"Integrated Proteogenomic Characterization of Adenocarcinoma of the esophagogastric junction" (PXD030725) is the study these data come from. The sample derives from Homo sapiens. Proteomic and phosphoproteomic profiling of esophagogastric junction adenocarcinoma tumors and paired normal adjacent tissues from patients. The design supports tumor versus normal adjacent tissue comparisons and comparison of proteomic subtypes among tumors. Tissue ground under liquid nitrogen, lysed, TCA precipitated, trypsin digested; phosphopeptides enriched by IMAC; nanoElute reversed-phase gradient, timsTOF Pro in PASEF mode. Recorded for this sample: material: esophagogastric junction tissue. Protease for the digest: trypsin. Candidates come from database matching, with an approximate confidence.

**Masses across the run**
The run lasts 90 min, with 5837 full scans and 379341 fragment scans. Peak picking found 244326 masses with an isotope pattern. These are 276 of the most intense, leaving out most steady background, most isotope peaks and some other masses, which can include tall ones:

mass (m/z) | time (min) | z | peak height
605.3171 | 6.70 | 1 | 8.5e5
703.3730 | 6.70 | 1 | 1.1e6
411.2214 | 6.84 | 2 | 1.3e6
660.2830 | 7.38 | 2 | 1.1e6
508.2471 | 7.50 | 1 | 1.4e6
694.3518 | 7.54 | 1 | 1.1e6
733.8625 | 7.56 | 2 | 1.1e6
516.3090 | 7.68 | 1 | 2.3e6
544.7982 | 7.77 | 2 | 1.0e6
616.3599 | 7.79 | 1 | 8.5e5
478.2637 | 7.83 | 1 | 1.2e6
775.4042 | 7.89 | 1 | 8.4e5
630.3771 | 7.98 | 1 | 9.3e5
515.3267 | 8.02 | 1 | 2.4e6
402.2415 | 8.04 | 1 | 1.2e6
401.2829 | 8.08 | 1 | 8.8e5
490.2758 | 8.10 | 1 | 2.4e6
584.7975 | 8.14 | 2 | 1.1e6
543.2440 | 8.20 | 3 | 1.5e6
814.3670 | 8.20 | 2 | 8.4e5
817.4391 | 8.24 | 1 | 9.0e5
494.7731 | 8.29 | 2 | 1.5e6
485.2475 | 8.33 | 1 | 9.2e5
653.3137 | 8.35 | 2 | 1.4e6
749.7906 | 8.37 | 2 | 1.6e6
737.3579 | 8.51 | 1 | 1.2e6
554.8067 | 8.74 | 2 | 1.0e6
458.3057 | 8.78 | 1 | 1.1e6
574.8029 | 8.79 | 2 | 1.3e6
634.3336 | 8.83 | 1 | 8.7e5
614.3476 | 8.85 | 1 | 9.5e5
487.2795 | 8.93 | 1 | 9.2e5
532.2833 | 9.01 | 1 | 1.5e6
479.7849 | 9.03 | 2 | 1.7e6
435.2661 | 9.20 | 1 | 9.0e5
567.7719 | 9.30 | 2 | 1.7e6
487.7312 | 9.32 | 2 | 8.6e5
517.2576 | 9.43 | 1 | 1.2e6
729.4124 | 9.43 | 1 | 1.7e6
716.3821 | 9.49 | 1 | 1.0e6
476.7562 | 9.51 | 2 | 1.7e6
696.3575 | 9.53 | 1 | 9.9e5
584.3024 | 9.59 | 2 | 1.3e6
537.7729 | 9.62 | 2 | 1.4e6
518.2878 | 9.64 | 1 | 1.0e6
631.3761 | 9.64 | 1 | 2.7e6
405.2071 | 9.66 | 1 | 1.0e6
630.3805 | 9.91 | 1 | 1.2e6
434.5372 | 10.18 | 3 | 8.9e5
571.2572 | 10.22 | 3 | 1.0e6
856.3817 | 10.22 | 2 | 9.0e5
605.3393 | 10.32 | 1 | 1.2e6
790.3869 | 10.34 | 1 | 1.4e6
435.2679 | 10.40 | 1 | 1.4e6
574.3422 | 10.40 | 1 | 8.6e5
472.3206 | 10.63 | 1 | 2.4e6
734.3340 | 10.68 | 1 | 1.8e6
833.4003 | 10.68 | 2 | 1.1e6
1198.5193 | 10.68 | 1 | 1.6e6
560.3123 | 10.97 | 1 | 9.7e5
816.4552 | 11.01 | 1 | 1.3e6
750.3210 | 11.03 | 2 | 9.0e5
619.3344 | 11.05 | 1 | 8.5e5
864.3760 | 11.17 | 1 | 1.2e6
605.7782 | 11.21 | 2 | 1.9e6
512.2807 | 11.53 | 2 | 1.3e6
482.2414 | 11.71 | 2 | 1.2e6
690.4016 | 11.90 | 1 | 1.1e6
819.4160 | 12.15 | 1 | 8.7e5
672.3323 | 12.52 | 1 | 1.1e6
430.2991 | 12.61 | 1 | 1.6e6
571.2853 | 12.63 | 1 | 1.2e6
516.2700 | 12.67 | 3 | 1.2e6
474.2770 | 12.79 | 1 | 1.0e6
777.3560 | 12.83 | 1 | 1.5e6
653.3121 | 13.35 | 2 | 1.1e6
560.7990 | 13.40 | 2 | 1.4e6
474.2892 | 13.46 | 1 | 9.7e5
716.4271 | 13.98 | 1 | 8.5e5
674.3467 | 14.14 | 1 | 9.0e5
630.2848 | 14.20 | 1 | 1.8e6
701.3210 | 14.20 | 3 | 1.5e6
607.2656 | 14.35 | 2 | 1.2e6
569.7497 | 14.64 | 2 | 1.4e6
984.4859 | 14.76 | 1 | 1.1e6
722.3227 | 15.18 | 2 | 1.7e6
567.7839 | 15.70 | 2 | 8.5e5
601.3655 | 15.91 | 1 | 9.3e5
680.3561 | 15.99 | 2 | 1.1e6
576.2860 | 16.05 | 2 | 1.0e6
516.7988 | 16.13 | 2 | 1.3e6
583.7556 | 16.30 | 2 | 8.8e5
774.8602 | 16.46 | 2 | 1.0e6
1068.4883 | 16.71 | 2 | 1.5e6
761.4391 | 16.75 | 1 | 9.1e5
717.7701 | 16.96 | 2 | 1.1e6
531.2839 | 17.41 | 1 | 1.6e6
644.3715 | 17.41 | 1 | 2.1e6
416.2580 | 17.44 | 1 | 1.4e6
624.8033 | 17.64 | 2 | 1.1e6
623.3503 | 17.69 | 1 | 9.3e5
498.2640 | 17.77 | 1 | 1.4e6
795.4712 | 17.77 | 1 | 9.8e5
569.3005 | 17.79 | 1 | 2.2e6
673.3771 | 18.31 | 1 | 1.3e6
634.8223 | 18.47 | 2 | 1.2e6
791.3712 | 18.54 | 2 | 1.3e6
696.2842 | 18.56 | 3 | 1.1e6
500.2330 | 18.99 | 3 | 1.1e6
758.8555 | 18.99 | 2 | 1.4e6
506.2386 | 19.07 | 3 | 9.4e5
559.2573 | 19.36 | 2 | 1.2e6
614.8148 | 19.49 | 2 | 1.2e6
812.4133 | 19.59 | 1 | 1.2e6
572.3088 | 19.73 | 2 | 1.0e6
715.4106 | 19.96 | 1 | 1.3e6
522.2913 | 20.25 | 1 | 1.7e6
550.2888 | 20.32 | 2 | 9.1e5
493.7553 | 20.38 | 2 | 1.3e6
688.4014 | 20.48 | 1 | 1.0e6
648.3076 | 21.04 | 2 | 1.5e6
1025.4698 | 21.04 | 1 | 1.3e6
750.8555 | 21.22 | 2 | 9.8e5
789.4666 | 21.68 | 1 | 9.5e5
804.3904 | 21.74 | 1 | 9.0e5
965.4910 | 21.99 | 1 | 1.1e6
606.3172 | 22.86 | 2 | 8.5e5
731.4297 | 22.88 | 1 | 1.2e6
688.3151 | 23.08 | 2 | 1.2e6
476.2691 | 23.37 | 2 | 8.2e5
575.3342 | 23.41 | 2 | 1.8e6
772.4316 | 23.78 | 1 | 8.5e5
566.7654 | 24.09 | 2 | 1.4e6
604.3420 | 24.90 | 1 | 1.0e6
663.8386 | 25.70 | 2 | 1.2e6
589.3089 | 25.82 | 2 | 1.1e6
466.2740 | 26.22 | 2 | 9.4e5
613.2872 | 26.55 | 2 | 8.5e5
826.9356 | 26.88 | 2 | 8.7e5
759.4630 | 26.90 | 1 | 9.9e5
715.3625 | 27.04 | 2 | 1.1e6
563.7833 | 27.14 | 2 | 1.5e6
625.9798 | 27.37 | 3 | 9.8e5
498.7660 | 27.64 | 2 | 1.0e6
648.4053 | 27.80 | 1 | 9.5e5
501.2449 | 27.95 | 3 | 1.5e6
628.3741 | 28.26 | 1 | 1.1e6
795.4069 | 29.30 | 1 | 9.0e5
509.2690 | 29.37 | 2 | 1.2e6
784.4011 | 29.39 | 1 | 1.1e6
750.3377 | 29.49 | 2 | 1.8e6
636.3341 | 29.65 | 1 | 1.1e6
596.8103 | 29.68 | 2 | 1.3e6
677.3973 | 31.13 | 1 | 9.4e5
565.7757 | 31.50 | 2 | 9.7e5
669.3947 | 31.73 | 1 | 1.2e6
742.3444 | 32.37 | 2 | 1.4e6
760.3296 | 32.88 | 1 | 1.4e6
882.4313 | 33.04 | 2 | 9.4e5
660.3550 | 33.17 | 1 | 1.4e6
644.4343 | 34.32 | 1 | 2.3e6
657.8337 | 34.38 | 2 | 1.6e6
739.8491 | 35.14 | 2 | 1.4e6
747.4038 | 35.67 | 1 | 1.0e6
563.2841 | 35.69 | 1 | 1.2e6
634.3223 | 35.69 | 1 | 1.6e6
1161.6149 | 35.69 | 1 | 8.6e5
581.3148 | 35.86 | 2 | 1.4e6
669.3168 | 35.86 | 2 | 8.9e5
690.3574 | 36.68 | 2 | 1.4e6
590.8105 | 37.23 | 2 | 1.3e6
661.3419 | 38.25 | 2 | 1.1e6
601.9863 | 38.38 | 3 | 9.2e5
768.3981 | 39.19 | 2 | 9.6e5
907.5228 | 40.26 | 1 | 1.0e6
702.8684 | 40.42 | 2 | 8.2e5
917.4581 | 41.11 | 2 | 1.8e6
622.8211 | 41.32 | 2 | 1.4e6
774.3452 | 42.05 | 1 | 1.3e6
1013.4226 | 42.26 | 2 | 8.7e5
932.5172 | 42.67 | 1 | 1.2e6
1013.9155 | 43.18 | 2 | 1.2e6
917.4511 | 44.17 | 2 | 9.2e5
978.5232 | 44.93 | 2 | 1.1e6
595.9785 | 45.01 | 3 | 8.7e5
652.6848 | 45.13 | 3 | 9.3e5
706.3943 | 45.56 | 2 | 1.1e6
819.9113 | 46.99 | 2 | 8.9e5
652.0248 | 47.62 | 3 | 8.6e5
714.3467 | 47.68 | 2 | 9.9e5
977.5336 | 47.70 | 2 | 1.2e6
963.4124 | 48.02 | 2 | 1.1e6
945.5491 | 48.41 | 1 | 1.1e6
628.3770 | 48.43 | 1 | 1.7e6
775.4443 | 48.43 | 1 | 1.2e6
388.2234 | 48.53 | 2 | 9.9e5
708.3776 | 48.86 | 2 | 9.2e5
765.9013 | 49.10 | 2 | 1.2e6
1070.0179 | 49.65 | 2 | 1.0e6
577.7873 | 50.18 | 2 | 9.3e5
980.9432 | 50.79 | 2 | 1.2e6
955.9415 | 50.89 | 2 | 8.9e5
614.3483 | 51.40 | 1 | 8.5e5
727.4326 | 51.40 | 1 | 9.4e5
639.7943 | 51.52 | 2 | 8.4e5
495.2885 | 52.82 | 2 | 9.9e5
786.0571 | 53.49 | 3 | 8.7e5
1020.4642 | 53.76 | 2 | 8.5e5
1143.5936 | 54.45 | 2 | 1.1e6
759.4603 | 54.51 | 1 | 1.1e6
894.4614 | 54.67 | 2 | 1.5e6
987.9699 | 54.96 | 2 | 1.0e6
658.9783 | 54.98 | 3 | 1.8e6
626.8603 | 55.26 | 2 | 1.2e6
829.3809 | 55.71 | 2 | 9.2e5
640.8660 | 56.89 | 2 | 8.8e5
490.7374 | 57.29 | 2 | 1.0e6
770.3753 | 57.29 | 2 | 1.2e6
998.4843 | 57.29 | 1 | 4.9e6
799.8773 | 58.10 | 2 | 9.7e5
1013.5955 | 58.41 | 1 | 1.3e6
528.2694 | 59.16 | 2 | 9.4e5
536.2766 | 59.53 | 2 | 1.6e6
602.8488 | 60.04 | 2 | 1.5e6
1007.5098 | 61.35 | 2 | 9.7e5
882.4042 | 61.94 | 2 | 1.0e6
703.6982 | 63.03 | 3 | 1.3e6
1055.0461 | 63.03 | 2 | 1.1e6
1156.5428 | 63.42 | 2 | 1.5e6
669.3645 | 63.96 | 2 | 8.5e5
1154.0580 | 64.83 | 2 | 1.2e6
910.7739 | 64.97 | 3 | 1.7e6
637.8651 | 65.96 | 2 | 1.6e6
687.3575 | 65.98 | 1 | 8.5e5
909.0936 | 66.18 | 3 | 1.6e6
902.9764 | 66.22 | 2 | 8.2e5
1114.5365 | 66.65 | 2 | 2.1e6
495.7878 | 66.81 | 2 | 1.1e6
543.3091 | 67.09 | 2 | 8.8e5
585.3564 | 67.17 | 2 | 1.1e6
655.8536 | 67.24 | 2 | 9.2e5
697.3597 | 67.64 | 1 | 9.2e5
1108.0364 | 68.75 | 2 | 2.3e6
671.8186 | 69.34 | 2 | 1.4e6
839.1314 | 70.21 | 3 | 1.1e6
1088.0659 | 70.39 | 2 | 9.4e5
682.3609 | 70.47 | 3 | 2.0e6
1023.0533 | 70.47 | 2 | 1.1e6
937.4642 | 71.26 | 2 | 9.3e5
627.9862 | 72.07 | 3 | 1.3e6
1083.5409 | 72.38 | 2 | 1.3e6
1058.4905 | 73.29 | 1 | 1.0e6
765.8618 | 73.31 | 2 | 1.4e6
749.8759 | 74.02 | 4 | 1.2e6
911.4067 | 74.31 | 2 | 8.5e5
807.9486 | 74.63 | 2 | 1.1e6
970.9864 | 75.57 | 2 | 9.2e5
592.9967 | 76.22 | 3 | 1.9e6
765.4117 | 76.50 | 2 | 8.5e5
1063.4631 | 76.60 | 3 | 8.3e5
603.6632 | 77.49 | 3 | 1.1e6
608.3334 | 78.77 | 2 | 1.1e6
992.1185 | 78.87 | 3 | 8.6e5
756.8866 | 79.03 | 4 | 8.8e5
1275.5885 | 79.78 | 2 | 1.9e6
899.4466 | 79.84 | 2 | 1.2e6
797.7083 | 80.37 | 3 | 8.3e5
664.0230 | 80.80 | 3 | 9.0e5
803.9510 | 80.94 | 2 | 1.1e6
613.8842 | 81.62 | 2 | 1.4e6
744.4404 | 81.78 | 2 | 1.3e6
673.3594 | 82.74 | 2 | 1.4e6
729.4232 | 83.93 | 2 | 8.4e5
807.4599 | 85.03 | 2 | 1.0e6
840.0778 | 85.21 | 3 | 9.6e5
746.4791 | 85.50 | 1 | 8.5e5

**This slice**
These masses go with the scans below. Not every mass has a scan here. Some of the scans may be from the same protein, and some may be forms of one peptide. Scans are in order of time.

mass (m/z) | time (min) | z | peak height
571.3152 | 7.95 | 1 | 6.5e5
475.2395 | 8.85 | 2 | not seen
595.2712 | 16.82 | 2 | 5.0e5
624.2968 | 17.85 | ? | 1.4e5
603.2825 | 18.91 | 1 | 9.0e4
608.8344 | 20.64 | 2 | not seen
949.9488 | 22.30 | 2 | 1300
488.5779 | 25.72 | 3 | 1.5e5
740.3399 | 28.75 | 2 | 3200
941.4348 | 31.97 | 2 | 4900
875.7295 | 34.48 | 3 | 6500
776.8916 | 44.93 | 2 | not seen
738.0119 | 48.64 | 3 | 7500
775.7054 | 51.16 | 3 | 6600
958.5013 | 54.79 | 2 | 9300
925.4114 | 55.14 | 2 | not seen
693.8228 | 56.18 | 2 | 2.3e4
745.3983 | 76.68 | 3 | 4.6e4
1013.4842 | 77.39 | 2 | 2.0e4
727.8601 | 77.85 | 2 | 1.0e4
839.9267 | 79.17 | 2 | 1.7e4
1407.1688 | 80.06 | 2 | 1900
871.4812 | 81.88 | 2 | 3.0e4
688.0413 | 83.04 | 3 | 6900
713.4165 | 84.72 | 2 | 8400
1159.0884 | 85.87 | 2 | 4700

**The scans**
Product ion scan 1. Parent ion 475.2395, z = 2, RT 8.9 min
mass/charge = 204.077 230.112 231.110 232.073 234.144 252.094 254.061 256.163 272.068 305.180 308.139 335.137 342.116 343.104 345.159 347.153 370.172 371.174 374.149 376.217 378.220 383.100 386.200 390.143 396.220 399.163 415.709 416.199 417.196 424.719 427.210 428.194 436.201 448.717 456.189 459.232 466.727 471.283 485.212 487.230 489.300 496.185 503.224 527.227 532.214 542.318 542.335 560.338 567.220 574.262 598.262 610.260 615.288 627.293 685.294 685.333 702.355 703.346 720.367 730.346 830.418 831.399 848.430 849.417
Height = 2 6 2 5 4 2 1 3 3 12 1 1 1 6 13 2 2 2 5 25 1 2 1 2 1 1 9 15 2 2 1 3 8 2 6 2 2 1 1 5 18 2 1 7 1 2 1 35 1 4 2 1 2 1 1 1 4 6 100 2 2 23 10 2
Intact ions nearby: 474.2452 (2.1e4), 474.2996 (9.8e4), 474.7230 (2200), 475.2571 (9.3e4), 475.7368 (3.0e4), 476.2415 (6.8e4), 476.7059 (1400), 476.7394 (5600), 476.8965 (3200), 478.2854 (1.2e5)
Possible identities:
* TQC[+57.0215]ALAASK, probability 99%
Fragment ions:
230.112  b2
232.073  int(C[+57.0215]A)
234.144  y2
256.163  int(ALA)
305.180  y3
345.159  int(C[+57.0215]AL)
376.217  y4
390.143  b3
415.709  y8-H2O++
416.199  y8-NH3++
424.719  y8++
466.727  parent-NH3++
489.300  y5
560.338  y6
574.262  b5
627.293  b6-H2O
702.355  y7-H2O
703.346  y7-NH3
720.367  y7
830.418  y8-H2O
831.399  y8-NH3
848.430  y8

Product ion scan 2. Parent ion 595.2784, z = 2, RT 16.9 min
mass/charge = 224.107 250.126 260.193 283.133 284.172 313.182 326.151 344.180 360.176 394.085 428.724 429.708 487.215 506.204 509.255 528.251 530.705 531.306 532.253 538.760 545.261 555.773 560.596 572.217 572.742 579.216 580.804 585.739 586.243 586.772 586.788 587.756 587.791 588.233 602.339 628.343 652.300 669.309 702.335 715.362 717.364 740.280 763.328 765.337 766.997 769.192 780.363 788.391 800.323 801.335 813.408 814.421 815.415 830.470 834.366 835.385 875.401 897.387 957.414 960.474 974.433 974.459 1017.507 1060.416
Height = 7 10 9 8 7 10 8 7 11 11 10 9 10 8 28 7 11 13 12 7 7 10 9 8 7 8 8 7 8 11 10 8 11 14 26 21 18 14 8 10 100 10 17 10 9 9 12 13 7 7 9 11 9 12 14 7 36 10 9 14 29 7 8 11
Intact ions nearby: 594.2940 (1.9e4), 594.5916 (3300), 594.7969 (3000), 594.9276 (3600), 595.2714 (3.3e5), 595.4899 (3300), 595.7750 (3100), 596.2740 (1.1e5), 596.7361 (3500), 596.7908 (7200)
Possible identities:
* GDGDKDAWAVR, probability 99%
Fragment ions:
509.255  y9++
531.306  y4
586.772  parent-NH3++
588.233  b6
602.339  y5
717.364  y6
960.474  y8
1017.507  y9

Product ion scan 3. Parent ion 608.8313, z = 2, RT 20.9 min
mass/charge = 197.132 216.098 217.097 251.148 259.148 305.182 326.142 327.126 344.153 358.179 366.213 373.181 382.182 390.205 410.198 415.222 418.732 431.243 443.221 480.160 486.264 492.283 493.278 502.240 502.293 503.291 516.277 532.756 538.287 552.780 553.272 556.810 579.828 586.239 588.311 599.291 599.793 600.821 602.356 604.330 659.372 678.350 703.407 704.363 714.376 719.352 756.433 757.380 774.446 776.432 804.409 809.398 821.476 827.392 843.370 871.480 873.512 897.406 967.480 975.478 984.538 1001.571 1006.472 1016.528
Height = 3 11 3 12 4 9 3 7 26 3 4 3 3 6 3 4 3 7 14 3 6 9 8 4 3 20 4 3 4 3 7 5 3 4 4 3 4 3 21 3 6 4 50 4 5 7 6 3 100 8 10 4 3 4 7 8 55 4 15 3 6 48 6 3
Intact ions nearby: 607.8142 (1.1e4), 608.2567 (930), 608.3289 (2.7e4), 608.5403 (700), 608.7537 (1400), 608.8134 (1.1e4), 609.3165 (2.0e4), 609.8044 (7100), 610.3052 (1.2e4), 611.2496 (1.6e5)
Possible identities:
* SQQVATVIQSR, probability 99%
Fragment ions:
216.098  b2
326.142  b3-H2O
327.126  b3-NH3
344.153  b3
373.181  y3-NH3
390.205  y3
443.221  b4
486.264  y4-NH3
492.283  y9-H2O++
503.291  y4
556.810  y10-NH3++
602.356  y5
703.407  y6
714.376  b7
756.433  y7-H2O
774.446  y7
873.512  y8
984.538  y9-NH3
1001.571  y9

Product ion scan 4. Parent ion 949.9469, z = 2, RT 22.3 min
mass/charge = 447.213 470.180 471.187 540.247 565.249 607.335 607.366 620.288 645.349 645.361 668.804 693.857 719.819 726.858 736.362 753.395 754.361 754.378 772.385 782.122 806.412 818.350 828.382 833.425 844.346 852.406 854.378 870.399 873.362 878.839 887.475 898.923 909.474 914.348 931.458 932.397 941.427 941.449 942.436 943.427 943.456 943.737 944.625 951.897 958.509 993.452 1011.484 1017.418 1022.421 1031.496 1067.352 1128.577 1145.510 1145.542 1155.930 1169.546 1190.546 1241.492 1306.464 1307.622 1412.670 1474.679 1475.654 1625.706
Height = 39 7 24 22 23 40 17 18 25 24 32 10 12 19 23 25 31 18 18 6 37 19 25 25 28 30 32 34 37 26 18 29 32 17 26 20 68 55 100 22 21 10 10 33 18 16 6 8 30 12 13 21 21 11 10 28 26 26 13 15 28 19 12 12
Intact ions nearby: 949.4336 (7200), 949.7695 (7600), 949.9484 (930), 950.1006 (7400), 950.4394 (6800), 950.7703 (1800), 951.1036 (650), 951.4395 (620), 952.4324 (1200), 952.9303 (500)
Possible identities:
* QKDDPVANMEPVQGENK, probability 90%
Fragment ions:
447.213  y4
470.180  b4-NH3
736.362  b7-H2O
753.395  y7-H2O
754.378  b7
941.427  parent-NH3++
1031.496  y9
1145.510  y10
1412.670  y13
1625.706  y15-NH3

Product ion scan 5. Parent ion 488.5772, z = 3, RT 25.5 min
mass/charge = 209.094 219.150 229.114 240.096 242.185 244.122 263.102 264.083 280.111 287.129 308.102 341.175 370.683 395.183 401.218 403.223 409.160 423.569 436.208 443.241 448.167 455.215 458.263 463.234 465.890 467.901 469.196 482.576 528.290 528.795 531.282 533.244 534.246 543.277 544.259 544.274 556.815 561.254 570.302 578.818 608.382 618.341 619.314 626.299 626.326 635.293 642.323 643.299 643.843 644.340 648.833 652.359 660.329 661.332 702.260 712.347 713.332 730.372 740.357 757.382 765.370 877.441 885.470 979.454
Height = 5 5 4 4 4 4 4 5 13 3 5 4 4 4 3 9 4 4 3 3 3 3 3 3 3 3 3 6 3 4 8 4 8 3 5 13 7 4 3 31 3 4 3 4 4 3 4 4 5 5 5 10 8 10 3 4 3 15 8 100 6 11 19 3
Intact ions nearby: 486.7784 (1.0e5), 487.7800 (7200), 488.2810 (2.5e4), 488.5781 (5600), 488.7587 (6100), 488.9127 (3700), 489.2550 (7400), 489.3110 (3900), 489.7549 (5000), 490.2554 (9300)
Possible identities:
* C[+57.0215]FTGLKPEQVER, probability 99%
Fragment ions:
242.185  int(LK)
280.111  a2
308.102  b2
370.683  y6-NH3++
403.223  y3
409.160  b3
443.241  y7++
448.167  b4-H2O
482.576  parent-H2O+++
528.290  y9++
528.795  y9++ isotope
531.282  y4
561.254  b5-H2O
570.302  y10-NH3++
578.818  y10++
642.323  y5-H2O
643.299  y5-NH3
643.843  y11-NH3++
644.340  y11-NH3++ isotope
652.359  y11++
660.329  y5
740.357  y6-NH3
757.382  y6
885.470  y7

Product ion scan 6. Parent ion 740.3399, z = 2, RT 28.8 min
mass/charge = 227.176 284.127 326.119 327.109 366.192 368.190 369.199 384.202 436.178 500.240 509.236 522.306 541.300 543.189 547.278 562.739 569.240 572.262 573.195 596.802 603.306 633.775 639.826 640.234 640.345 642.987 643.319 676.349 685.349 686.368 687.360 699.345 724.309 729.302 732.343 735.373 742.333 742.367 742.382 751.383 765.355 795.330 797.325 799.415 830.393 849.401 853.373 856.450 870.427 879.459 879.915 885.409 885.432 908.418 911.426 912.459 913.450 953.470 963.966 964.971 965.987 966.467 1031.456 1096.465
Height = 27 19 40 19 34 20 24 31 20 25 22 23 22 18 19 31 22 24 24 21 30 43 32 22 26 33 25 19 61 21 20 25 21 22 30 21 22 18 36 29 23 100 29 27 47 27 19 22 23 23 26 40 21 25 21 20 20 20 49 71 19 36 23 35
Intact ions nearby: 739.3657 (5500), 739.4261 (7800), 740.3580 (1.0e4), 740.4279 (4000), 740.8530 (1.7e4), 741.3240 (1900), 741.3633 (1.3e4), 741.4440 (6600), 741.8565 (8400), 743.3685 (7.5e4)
Possible identities:
* HFVGMLPEKDC[+47.9847]R, probability 40%
Fragment ions:
326.119  y2
366.192  b3-H2O
384.202  b3
569.240  y4
572.262  b5
685.349  b6
795.330  y6
908.418  y7
1096.465  y9

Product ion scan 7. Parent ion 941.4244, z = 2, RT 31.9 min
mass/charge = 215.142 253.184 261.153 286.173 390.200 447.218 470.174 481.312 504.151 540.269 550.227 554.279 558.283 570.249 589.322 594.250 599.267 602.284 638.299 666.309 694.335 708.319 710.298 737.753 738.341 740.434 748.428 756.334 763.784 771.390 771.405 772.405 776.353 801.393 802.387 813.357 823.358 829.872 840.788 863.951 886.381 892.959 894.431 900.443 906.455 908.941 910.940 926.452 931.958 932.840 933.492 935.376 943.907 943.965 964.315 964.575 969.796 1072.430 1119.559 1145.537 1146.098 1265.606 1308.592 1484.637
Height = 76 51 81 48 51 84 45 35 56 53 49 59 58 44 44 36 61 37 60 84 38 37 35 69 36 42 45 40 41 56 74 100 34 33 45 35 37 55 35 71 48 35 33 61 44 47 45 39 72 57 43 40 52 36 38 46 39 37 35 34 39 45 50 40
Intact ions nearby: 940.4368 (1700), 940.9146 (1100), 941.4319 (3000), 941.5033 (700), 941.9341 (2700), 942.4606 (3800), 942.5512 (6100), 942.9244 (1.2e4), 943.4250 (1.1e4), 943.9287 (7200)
Possible identities:
* [-17.0265]-QKDDPVANMEPVQGENK, probability 90%
Fragment ions:
261.153  y2
390.200  y3
447.218  y4
666.309  b6
738.341  b14-NH3++
771.405  y7
813.357  y15-NH3++
900.443  y8
1145.537  y10

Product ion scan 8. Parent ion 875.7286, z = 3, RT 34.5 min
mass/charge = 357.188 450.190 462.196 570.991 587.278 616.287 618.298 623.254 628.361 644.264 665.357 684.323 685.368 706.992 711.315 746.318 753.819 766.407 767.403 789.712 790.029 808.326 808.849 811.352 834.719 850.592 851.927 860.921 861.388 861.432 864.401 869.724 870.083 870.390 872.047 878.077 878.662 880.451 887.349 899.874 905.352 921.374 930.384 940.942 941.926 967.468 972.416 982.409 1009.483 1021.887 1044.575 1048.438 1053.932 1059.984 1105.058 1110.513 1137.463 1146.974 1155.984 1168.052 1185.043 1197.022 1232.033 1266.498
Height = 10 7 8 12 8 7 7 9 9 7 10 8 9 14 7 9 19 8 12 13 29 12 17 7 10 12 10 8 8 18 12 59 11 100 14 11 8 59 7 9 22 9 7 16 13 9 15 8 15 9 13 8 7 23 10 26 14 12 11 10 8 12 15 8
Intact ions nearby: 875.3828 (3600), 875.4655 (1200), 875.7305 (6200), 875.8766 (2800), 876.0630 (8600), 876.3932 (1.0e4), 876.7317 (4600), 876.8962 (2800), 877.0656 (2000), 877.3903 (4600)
Possible identities:
* EEFTHTC[+57.0215]PEDKEIENTYANVAK, probability 90%
Fragment ions:
644.264  b5
665.357  y6
766.407  y7
808.849  b13++
851.927  y15-H2O++
860.921  y15++
869.724  parent-H2O+++
880.451  y8
887.349  b7-H2O
905.352  b7
921.374  b15-H2O++
930.384  b15++
940.942  y16++
972.416  b16-NH3++
1009.483  y9
1053.932  b17-NH3++
1059.984  y18++
1110.513  y19++

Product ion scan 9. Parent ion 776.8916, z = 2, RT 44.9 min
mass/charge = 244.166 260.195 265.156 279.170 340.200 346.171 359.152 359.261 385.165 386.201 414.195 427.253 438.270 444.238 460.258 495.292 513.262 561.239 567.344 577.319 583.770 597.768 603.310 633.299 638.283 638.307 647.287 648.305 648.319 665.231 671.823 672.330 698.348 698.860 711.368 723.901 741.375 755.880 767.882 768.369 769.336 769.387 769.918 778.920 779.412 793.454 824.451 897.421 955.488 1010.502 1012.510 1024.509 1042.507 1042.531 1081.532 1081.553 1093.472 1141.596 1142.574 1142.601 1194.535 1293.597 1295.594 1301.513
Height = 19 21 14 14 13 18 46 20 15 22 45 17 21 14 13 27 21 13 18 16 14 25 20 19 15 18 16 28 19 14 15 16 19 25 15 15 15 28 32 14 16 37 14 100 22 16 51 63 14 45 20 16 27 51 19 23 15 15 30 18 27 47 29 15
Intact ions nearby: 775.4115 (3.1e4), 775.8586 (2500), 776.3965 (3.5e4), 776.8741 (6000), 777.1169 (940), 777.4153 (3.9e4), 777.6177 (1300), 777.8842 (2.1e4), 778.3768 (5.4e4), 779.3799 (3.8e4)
Possible identities:
* ASAELALGENSEVLK plus a sodium ion in place of a proton (+21.982 Da), site not determined, probability 90%
Fragment ions:
260.195  y2
359.152  b4
359.261  y3
414.195  int(LGEN)
427.253  int(ELAL)
711.368  y6
741.375  y14++
767.882  parent-H2O++
768.369  parent-NH3++
897.421  y8
1010.502  y9
1081.553  y10
1194.535  b12
1293.597  b13

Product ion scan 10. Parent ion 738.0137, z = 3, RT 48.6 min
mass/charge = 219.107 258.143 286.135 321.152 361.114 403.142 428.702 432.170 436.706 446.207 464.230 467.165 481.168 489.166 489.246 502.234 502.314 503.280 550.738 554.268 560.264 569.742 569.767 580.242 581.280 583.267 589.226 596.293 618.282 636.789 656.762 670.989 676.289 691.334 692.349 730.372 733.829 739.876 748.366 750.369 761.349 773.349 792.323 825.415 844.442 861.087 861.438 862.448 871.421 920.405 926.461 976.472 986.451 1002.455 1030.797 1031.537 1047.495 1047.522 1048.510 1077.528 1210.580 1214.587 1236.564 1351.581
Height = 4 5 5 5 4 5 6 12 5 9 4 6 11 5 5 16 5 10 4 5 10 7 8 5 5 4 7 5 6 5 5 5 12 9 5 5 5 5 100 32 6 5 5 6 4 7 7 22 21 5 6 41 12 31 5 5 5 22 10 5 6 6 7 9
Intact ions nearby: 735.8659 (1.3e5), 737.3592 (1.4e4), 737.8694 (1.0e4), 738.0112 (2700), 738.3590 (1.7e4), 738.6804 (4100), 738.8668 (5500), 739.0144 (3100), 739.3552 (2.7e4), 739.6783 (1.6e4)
Possible identities:
* TSDQKPDVMYADIGGMDIQK, probability 99%
Fragment ions:
258.143  y2-NH3
432.170  b4
503.280  y4
560.264  b5
583.267  b10++
676.289  b12++
691.334  y6
748.366  y7
761.349  b14++
861.438  y8
871.421  b8
976.472  y9
1002.455  b9
1047.495  y19-NH3++
1047.522  y10
1210.580  y11
1236.564  b11
1351.581  b12

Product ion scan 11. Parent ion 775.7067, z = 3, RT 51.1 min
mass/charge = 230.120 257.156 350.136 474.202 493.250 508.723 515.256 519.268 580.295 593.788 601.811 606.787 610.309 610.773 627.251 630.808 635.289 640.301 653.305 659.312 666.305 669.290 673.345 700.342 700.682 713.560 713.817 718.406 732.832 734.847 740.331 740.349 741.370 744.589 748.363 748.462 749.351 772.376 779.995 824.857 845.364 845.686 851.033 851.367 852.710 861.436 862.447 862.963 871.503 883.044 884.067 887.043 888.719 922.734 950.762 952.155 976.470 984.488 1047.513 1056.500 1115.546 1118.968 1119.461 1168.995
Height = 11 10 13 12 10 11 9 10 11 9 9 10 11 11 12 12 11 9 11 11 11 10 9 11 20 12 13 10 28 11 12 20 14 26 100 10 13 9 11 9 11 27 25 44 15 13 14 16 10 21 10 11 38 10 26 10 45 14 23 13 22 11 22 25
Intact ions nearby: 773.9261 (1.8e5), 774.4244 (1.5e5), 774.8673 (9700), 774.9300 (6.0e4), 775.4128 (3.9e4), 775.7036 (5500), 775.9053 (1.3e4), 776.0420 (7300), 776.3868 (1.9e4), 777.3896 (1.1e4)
Against scan 10, the neutral mass is about 113.08 Da heavier. Recurring here: that scan's y7, y8, y9 and y10. Shifted by that mass, divided by the ion's charge: that scan's b5 to 673.345 (b6 here), b8 to 984.488 (b9 here), b9 to 1115.546 (b10 here), b12++ to 732.832 (b13++ here).
Possible identities:
* LTSDQKPDVMYADIGGMDIQK, probability 90%
Fragment ions:
515.256  y10-H2O++
630.808  b11-H2O++
666.305  b12-H2O++
673.345  b6
732.832  b13++
748.363  y7
861.436  y8
976.470  y9
984.488  b9
1047.513  y10
1115.546  b10

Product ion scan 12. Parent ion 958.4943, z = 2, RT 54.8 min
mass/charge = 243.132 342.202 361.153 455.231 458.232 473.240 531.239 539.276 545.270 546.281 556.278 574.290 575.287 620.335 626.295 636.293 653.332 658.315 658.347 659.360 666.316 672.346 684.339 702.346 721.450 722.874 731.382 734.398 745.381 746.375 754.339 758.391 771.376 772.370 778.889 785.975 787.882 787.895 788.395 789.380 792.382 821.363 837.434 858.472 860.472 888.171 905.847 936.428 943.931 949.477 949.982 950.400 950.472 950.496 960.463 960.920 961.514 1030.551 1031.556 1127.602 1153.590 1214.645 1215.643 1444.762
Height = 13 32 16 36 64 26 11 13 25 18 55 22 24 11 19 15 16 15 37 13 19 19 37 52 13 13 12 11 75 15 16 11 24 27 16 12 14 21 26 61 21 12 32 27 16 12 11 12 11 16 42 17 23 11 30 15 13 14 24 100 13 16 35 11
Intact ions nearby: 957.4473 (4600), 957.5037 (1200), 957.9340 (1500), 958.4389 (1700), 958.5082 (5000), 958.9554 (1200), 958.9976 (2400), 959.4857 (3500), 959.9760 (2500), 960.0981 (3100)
Possible identities:
* EIVMTQSPATLSLSPGER, probability 99%
Fragment ions:
243.132  b2
342.202  b3
361.153  int(MTQ)
455.231  b4-H2O
458.232  y4
473.240  b4
545.270  y5
556.278  b5-H2O
574.290  b5
658.347  y6
684.339  b6-H2O
702.346  b6
745.381  y7
771.376  b7-H2O
772.370  b7-NH3
778.889  y15-H2O++
787.895  y15++
788.395  y15++ isotope
789.380  b7
837.434  y16++
858.472  y8
949.477  parent-H2O++
949.982  parent-NH3++
1030.551  y10
1127.602  y11
1153.590  b11-H2O
1214.645  y12

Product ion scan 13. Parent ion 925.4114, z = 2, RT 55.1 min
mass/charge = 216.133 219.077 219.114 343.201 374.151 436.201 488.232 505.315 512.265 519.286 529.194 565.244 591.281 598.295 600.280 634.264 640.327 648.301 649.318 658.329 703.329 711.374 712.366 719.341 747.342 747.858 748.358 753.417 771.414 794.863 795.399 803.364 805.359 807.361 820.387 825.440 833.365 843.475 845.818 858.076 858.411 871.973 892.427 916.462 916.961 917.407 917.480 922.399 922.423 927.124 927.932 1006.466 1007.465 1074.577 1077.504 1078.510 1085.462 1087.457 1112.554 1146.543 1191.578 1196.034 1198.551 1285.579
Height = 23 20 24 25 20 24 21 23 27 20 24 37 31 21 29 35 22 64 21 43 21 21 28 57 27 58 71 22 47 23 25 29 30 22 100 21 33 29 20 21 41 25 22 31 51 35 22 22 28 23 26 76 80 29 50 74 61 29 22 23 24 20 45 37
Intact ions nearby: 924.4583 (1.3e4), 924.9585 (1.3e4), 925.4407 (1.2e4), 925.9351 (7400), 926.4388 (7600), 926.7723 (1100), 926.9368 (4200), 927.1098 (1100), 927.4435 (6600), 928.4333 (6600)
Possible identities:
* MSQAFSLYEDEISDSK, probability 90%
Fragment ions:
216.133  y2-H2O
219.077  b2
436.201  y4
565.244  b5
634.264  b6-H2O
747.342  b7-H2O
922.399  y8
1085.462  y9
1198.551  y10
1285.579  y11

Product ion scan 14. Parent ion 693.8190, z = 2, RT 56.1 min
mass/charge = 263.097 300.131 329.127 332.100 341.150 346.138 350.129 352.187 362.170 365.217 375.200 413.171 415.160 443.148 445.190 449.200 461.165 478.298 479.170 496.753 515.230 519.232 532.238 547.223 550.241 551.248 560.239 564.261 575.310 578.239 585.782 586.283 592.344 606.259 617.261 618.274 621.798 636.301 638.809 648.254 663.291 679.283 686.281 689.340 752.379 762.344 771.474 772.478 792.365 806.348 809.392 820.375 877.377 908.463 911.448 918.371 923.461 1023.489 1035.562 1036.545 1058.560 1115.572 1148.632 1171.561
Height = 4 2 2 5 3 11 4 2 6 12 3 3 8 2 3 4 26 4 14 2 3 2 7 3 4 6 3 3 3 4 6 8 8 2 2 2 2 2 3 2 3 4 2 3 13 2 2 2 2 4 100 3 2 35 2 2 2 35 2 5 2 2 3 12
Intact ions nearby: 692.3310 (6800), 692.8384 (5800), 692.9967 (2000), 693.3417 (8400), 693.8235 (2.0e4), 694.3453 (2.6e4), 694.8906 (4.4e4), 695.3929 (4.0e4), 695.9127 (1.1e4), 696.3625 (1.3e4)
Possible identities:
* ESFDVGC[+57.0215]NLFAK, probability 99%
Fragment ions:
332.100  int(GC[+57.0215]N)
346.138  b3-H2O
362.170  int(FDV)
365.217  y3
375.200  int(NLF)
449.200  int(SFDV)
461.165  b4-H2O
478.298  y4
479.170  b4
560.239  b5-H2O
575.310  y5-NH3
578.239  b5
585.782  y10++
586.283  y10++ isotope
592.344  y5
617.261  b6-H2O
752.379  y6
792.365  y7-NH3
809.392  y7
908.463  y8
1023.489  y9

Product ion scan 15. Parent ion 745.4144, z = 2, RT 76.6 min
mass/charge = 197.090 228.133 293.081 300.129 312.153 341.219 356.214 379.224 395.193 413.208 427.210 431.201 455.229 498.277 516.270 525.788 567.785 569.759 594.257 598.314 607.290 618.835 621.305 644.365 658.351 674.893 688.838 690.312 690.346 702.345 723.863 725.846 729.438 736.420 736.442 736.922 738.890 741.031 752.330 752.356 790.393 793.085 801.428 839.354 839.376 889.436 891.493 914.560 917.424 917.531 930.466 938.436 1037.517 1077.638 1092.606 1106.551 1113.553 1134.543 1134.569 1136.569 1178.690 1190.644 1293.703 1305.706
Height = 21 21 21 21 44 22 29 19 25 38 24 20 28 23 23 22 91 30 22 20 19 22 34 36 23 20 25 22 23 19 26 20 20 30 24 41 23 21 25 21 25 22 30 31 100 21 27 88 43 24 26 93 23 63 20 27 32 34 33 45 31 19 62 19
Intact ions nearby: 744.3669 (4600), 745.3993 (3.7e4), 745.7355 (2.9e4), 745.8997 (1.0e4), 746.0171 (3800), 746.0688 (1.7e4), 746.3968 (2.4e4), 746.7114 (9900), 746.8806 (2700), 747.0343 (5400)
Possible identities:
* PVDTYNNILTVLK, probability 99%
Fragment ions:
312.153  b3
341.219  int(NIL)
395.193  b4-H2O
413.208  b4
690.312  b6
736.420  parent-H2O++
736.922  parent-H2O++ isotope
889.436  a8
914.560  y8
917.424  b8
1077.638  y9
1113.553  b10-H2O
1178.690  y10
1293.703  y11

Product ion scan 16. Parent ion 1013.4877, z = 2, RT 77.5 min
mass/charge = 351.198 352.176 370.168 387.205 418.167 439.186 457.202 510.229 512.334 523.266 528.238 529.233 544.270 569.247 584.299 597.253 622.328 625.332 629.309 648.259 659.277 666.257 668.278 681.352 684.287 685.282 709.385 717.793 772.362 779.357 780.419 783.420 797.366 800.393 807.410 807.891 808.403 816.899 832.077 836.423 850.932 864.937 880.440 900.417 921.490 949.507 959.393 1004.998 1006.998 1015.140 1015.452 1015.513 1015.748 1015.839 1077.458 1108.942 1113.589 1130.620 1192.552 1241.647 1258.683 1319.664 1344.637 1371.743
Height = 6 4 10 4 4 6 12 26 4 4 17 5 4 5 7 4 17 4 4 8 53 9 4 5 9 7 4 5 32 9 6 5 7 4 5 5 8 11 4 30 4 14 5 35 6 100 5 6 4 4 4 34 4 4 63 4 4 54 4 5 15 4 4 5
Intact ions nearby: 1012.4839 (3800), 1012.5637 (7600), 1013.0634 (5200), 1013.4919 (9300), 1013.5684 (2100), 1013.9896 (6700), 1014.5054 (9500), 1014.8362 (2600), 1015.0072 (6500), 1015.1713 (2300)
Possible identities:
* HSNALVDVLPPEADSSIMM, probability 65%
Fragment ions:
523.266  b5
597.253  int(PPEADS)
622.328  b6
807.891  b16-H2O++
816.899  b16++
836.423  b8
949.507  b9
1077.458  y10

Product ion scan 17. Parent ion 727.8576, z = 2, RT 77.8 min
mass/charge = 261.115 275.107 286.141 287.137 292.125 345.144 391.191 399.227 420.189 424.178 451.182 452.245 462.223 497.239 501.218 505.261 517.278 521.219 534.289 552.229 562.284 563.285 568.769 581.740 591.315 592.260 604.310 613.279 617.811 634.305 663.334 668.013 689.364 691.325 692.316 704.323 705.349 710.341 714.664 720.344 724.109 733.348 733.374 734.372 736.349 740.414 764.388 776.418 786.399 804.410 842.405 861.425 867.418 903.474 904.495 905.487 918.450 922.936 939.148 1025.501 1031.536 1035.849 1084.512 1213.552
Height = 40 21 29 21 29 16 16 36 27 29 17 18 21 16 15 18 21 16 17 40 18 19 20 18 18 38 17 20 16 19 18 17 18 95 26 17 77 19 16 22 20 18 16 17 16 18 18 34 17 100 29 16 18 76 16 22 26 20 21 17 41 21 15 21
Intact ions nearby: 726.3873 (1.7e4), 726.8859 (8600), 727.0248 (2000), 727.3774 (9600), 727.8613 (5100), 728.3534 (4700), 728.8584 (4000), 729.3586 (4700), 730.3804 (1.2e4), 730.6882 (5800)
Possible identities:
* VADLYELVQYAGN, probability 99%
Fragment ions:
261.115  y3
286.141  b3
292.125  int(YAG)
399.227  b4
424.178  y4
505.261  int(YELV)
521.219  int(DLYE)
534.289  a5
562.284  b5
663.334  a6
691.325  b6
764.388  y7
776.418  a7
786.399  b7-H2O
804.410  b7
903.474  b8
1031.536  b9

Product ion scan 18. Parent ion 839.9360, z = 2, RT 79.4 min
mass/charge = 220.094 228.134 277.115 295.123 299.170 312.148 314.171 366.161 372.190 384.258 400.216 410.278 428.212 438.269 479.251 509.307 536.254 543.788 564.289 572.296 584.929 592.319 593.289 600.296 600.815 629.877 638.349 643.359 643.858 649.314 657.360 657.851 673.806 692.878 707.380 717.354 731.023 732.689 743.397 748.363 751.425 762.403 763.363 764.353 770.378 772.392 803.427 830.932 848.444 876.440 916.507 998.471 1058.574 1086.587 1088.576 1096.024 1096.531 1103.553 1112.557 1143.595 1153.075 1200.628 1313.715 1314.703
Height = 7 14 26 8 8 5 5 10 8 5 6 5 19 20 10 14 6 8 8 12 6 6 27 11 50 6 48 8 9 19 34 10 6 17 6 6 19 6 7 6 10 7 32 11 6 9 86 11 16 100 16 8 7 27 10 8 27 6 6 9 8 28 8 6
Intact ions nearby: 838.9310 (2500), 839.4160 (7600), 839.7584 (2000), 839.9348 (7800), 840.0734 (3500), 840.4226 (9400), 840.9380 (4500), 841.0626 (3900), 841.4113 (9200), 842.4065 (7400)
Possible identities:
* NLDKEYLPIGGLAEF, probability 99%
Fragment ions:
228.134  b2
277.115  y2-H2O
295.123  y2
299.170  int(GGLA)
314.171  int(LAE)
366.161  y3
438.269  int(PIGGL)
479.251  y4
509.307  int(PIGGLA)
543.788  b9++
572.296  b10++
593.289  y6
600.296  b5
600.815  b11++
657.360  b12++
692.878  b13++
763.363  b6
803.427  y8
830.932  parent-H2O++
848.444  a7
876.440  b7
916.507  y9
1086.587  b9
1143.595  b10
1200.628  b11
1313.715  b12

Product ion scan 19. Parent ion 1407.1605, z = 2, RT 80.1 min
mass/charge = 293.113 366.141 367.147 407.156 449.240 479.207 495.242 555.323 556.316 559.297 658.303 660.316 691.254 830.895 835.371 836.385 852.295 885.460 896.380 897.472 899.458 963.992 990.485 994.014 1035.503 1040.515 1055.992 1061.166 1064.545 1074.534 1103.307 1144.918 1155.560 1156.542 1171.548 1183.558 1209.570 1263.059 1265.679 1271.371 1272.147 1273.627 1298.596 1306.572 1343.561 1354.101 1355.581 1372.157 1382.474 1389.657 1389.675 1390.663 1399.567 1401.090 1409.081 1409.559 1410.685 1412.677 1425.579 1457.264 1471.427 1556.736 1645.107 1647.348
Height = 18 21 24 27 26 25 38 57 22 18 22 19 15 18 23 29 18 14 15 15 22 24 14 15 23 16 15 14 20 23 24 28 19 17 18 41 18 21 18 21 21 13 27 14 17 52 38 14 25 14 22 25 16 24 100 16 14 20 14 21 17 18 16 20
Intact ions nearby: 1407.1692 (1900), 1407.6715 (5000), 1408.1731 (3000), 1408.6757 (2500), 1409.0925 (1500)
Possible identities:
* LDDYLNTPLLDEIDPDSAEEPPVSR, probability 90%
Fragment ions:
555.323  y5
835.371  b7
1040.515  y19++
1183.558  y11
1273.627  b11
1298.596  y12

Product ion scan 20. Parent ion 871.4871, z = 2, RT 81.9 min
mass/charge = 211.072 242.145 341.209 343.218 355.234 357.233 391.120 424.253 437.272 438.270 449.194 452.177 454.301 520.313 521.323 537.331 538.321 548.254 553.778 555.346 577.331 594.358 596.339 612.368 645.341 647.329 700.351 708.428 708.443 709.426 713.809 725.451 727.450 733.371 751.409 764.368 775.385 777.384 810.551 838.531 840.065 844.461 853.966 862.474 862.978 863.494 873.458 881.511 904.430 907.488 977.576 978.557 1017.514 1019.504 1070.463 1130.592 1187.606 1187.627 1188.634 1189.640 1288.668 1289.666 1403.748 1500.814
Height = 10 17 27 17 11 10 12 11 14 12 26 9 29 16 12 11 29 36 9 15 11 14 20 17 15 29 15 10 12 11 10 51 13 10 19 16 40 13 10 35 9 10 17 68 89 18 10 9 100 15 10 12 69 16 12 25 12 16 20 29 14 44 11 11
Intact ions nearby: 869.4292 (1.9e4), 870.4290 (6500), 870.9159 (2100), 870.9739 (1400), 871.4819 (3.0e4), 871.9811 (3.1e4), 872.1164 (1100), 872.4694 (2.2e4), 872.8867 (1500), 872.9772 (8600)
Possible identities:
* QIVLTGILEQVVNC[+57.0215]R, probability 99%
Fragment ions:
242.145  b2
437.272  b4-NH3
449.194  y3
454.301  b4
537.331  b5-H2O
538.321  b5-NH3
548.254  y4
555.346  b5
594.358  b6-H2O
612.368  b6
647.329  y5
708.428  b7-NH3
725.451  b7
775.385  y6
838.531  b8
862.474  parent-H2O++
862.978  parent-NH3++
904.430  y7
1017.514  y8
1130.592  y9
1187.627  y10
1188.634  y10 isotope
1189.640  y10 2nd isotope
1288.668  y11
1500.814  y13

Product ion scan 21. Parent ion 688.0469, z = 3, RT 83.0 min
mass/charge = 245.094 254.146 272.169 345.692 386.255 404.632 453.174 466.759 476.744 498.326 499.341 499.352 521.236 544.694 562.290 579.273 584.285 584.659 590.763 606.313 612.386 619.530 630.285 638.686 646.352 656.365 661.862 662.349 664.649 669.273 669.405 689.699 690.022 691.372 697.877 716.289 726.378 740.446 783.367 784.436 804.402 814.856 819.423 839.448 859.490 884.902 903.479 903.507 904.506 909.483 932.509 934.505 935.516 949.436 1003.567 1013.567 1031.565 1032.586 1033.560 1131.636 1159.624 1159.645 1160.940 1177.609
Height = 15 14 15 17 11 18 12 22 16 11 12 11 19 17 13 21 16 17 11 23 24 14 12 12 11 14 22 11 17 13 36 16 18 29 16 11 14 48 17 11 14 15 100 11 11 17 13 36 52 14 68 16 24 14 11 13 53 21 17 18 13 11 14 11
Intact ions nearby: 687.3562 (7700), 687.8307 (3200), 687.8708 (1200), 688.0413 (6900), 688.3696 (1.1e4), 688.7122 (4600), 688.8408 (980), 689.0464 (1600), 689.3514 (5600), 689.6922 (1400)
Possible identities:
* KVADLYELVQYAGNIIPR, probability 99%
Fragment ions:
272.169  y2
345.692  b6++
466.759  b8++
612.386  y5
661.862  b11++
669.405  y6
740.446  y7
819.423  b7
839.448  b15++
903.507  y8
909.483  y16-NH3++
932.509  b8
935.516  b17-H2O++
1013.567  b9-H2O
1031.565  b9
1131.636  a10
1159.645  b10

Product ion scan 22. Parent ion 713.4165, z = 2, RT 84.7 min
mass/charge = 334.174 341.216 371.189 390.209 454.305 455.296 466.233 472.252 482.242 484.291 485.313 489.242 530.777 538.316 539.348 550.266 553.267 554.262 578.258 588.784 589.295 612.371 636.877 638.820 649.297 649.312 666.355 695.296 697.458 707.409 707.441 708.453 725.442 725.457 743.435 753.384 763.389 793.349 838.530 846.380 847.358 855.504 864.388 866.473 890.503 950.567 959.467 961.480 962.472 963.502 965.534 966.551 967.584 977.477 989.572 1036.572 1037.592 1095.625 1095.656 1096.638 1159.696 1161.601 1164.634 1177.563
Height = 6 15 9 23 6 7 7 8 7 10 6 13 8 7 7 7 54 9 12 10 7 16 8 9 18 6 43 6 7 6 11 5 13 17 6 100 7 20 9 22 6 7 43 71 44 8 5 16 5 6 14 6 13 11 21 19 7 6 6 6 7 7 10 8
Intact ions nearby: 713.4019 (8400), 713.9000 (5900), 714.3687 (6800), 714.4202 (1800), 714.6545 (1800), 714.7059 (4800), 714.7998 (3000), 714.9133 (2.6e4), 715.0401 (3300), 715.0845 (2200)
Relative to scan 20, the neutral mass is about 316.14 Da lighter. Recurring here: that scan's b4, b6, b7 and b8.
Possible identities:
* QIVLTGILEQVVN, probability 75%
Fragment ions:
341.216  b3
454.305  b4
538.316  b5-NH3
612.371  b6
697.458  a7
707.441  b7-H2O
725.457  b7
838.530  b8
950.567  b9-NH3
967.584  b9
1095.656  b10

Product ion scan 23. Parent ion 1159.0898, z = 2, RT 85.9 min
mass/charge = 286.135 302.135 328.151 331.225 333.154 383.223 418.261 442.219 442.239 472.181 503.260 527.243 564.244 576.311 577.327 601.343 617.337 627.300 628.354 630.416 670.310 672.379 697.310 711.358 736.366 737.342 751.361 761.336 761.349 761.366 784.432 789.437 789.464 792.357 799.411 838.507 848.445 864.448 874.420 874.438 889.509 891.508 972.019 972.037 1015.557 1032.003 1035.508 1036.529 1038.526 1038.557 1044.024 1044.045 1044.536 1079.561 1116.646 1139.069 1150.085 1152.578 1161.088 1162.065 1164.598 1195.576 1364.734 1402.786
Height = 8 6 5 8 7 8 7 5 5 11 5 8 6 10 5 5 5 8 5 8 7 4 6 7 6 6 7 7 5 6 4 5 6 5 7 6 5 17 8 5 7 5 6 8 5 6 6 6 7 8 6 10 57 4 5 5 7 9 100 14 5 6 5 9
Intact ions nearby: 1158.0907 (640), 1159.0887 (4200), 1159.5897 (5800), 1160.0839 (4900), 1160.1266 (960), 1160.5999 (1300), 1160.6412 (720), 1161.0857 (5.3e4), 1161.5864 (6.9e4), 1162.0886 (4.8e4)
Possible identities:
* QDMPSEDVVSLQVSLINLAMK, probability 90%
Fragment ions:
472.181  b4
576.311  y5
889.509  y8
972.019  y18++
1116.646  y10
1150.085  parent-H2O++

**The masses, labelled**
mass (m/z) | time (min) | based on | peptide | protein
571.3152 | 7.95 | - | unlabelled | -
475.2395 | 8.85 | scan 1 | TQC[+57.0215]ALAASK | VPS35
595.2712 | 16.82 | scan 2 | GDGDKDAWAVR | GOT2
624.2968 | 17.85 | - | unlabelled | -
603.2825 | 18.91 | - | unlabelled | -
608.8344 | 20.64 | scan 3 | SQQVATVIQSR | VPS35
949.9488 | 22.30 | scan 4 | QKDDPVANMEPVQGENK | DNAAF10
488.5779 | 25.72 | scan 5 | C[+57.0215]FTGLKPEQVER | GOT2
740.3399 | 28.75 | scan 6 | HFVGMLPEKDC[+47.9847]R (only a guess) | DSTN, if the peptide is right
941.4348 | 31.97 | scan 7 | [-17.0265]-QKDDPVANMEPVQGENK | DNAAF10
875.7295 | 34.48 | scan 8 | EEFTHTC[+57.0215]PEDKEIENTYANVAK | CLIC2
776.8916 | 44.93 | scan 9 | ASAELALGENSEVLK with a sodium ion in place of a proton (+21.982 Da) (unlocalised) | GOT2
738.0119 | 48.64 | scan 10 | TSDQKPDVMYADIGGMDIQK | PSMC4
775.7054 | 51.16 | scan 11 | LTSDQKPDVMYADIGGMDIQK | PSMC4
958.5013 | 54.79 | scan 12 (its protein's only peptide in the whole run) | EIVMTQSPATLSLSPGER | IGKV3D-7 (rests on one peptide)
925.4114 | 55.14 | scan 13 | MSQAFSLYEDEISDSK | VPS35
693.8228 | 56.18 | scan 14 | ESFDVGC[+57.0215]NLFAK | CLIC2
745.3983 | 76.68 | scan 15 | PVDTYNNILTVLK | VPS35
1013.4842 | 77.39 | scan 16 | HSNALVDVLPPEADSSIMM (uncertain) | PSMC4, if the peptide is right
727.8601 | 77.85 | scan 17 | VADLYELVQYAGN | VPS35
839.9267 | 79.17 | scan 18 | NLDKEYLPIGGLAEF | GOT2
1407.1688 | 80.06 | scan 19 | LDDYLNTPLLDEIDPDSAEEPPVSR | CLIC2
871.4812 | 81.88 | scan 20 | QIVLTGILEQVVNC[+57.0215]R | VPS35
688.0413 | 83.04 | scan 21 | KVADLYELVQYAGNIIPR | VPS35
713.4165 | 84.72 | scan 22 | QIVLTGILEQVVN (uncertain) | VPS35, if the peptide is right
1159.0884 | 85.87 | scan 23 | QDMPSEDVVSLQVSLINLAMK | VPS35

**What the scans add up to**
- Scans 1, 3, 13, 15, 17, 20, 21 and 23: 8 peptides of Vacuolar protein sorting-associated protein 35 (VPS35, Q96QK1). These scans cover residues 90-107, 240-254, 329-360, 405-417, 607-622 and 651-659 of its 796 residues. Scan 22 may belong here too.
- Scans 2, 5, 9 and 18: 4 peptides of Aspartate aminotransferase, mitochondrial (GOT2, P00505). These scans cover residues 91-105, 108-122, 252-262 and 382-393 of its 430 residues.
- Scans 8, 14 and 19: 3 peptides of Chloride intracellular channel protein 2 (CLIC2, O15247). These scans cover residues 108-119, 146-170 and 223-244 of its 247 residues.
- Scans 10 and 11: 2 peptides of 26S proteasome regulatory subunit 6B (PSMC4, P43686). These scans cover residues 154-174 of its 418 residues. Scan 16 may belong here too.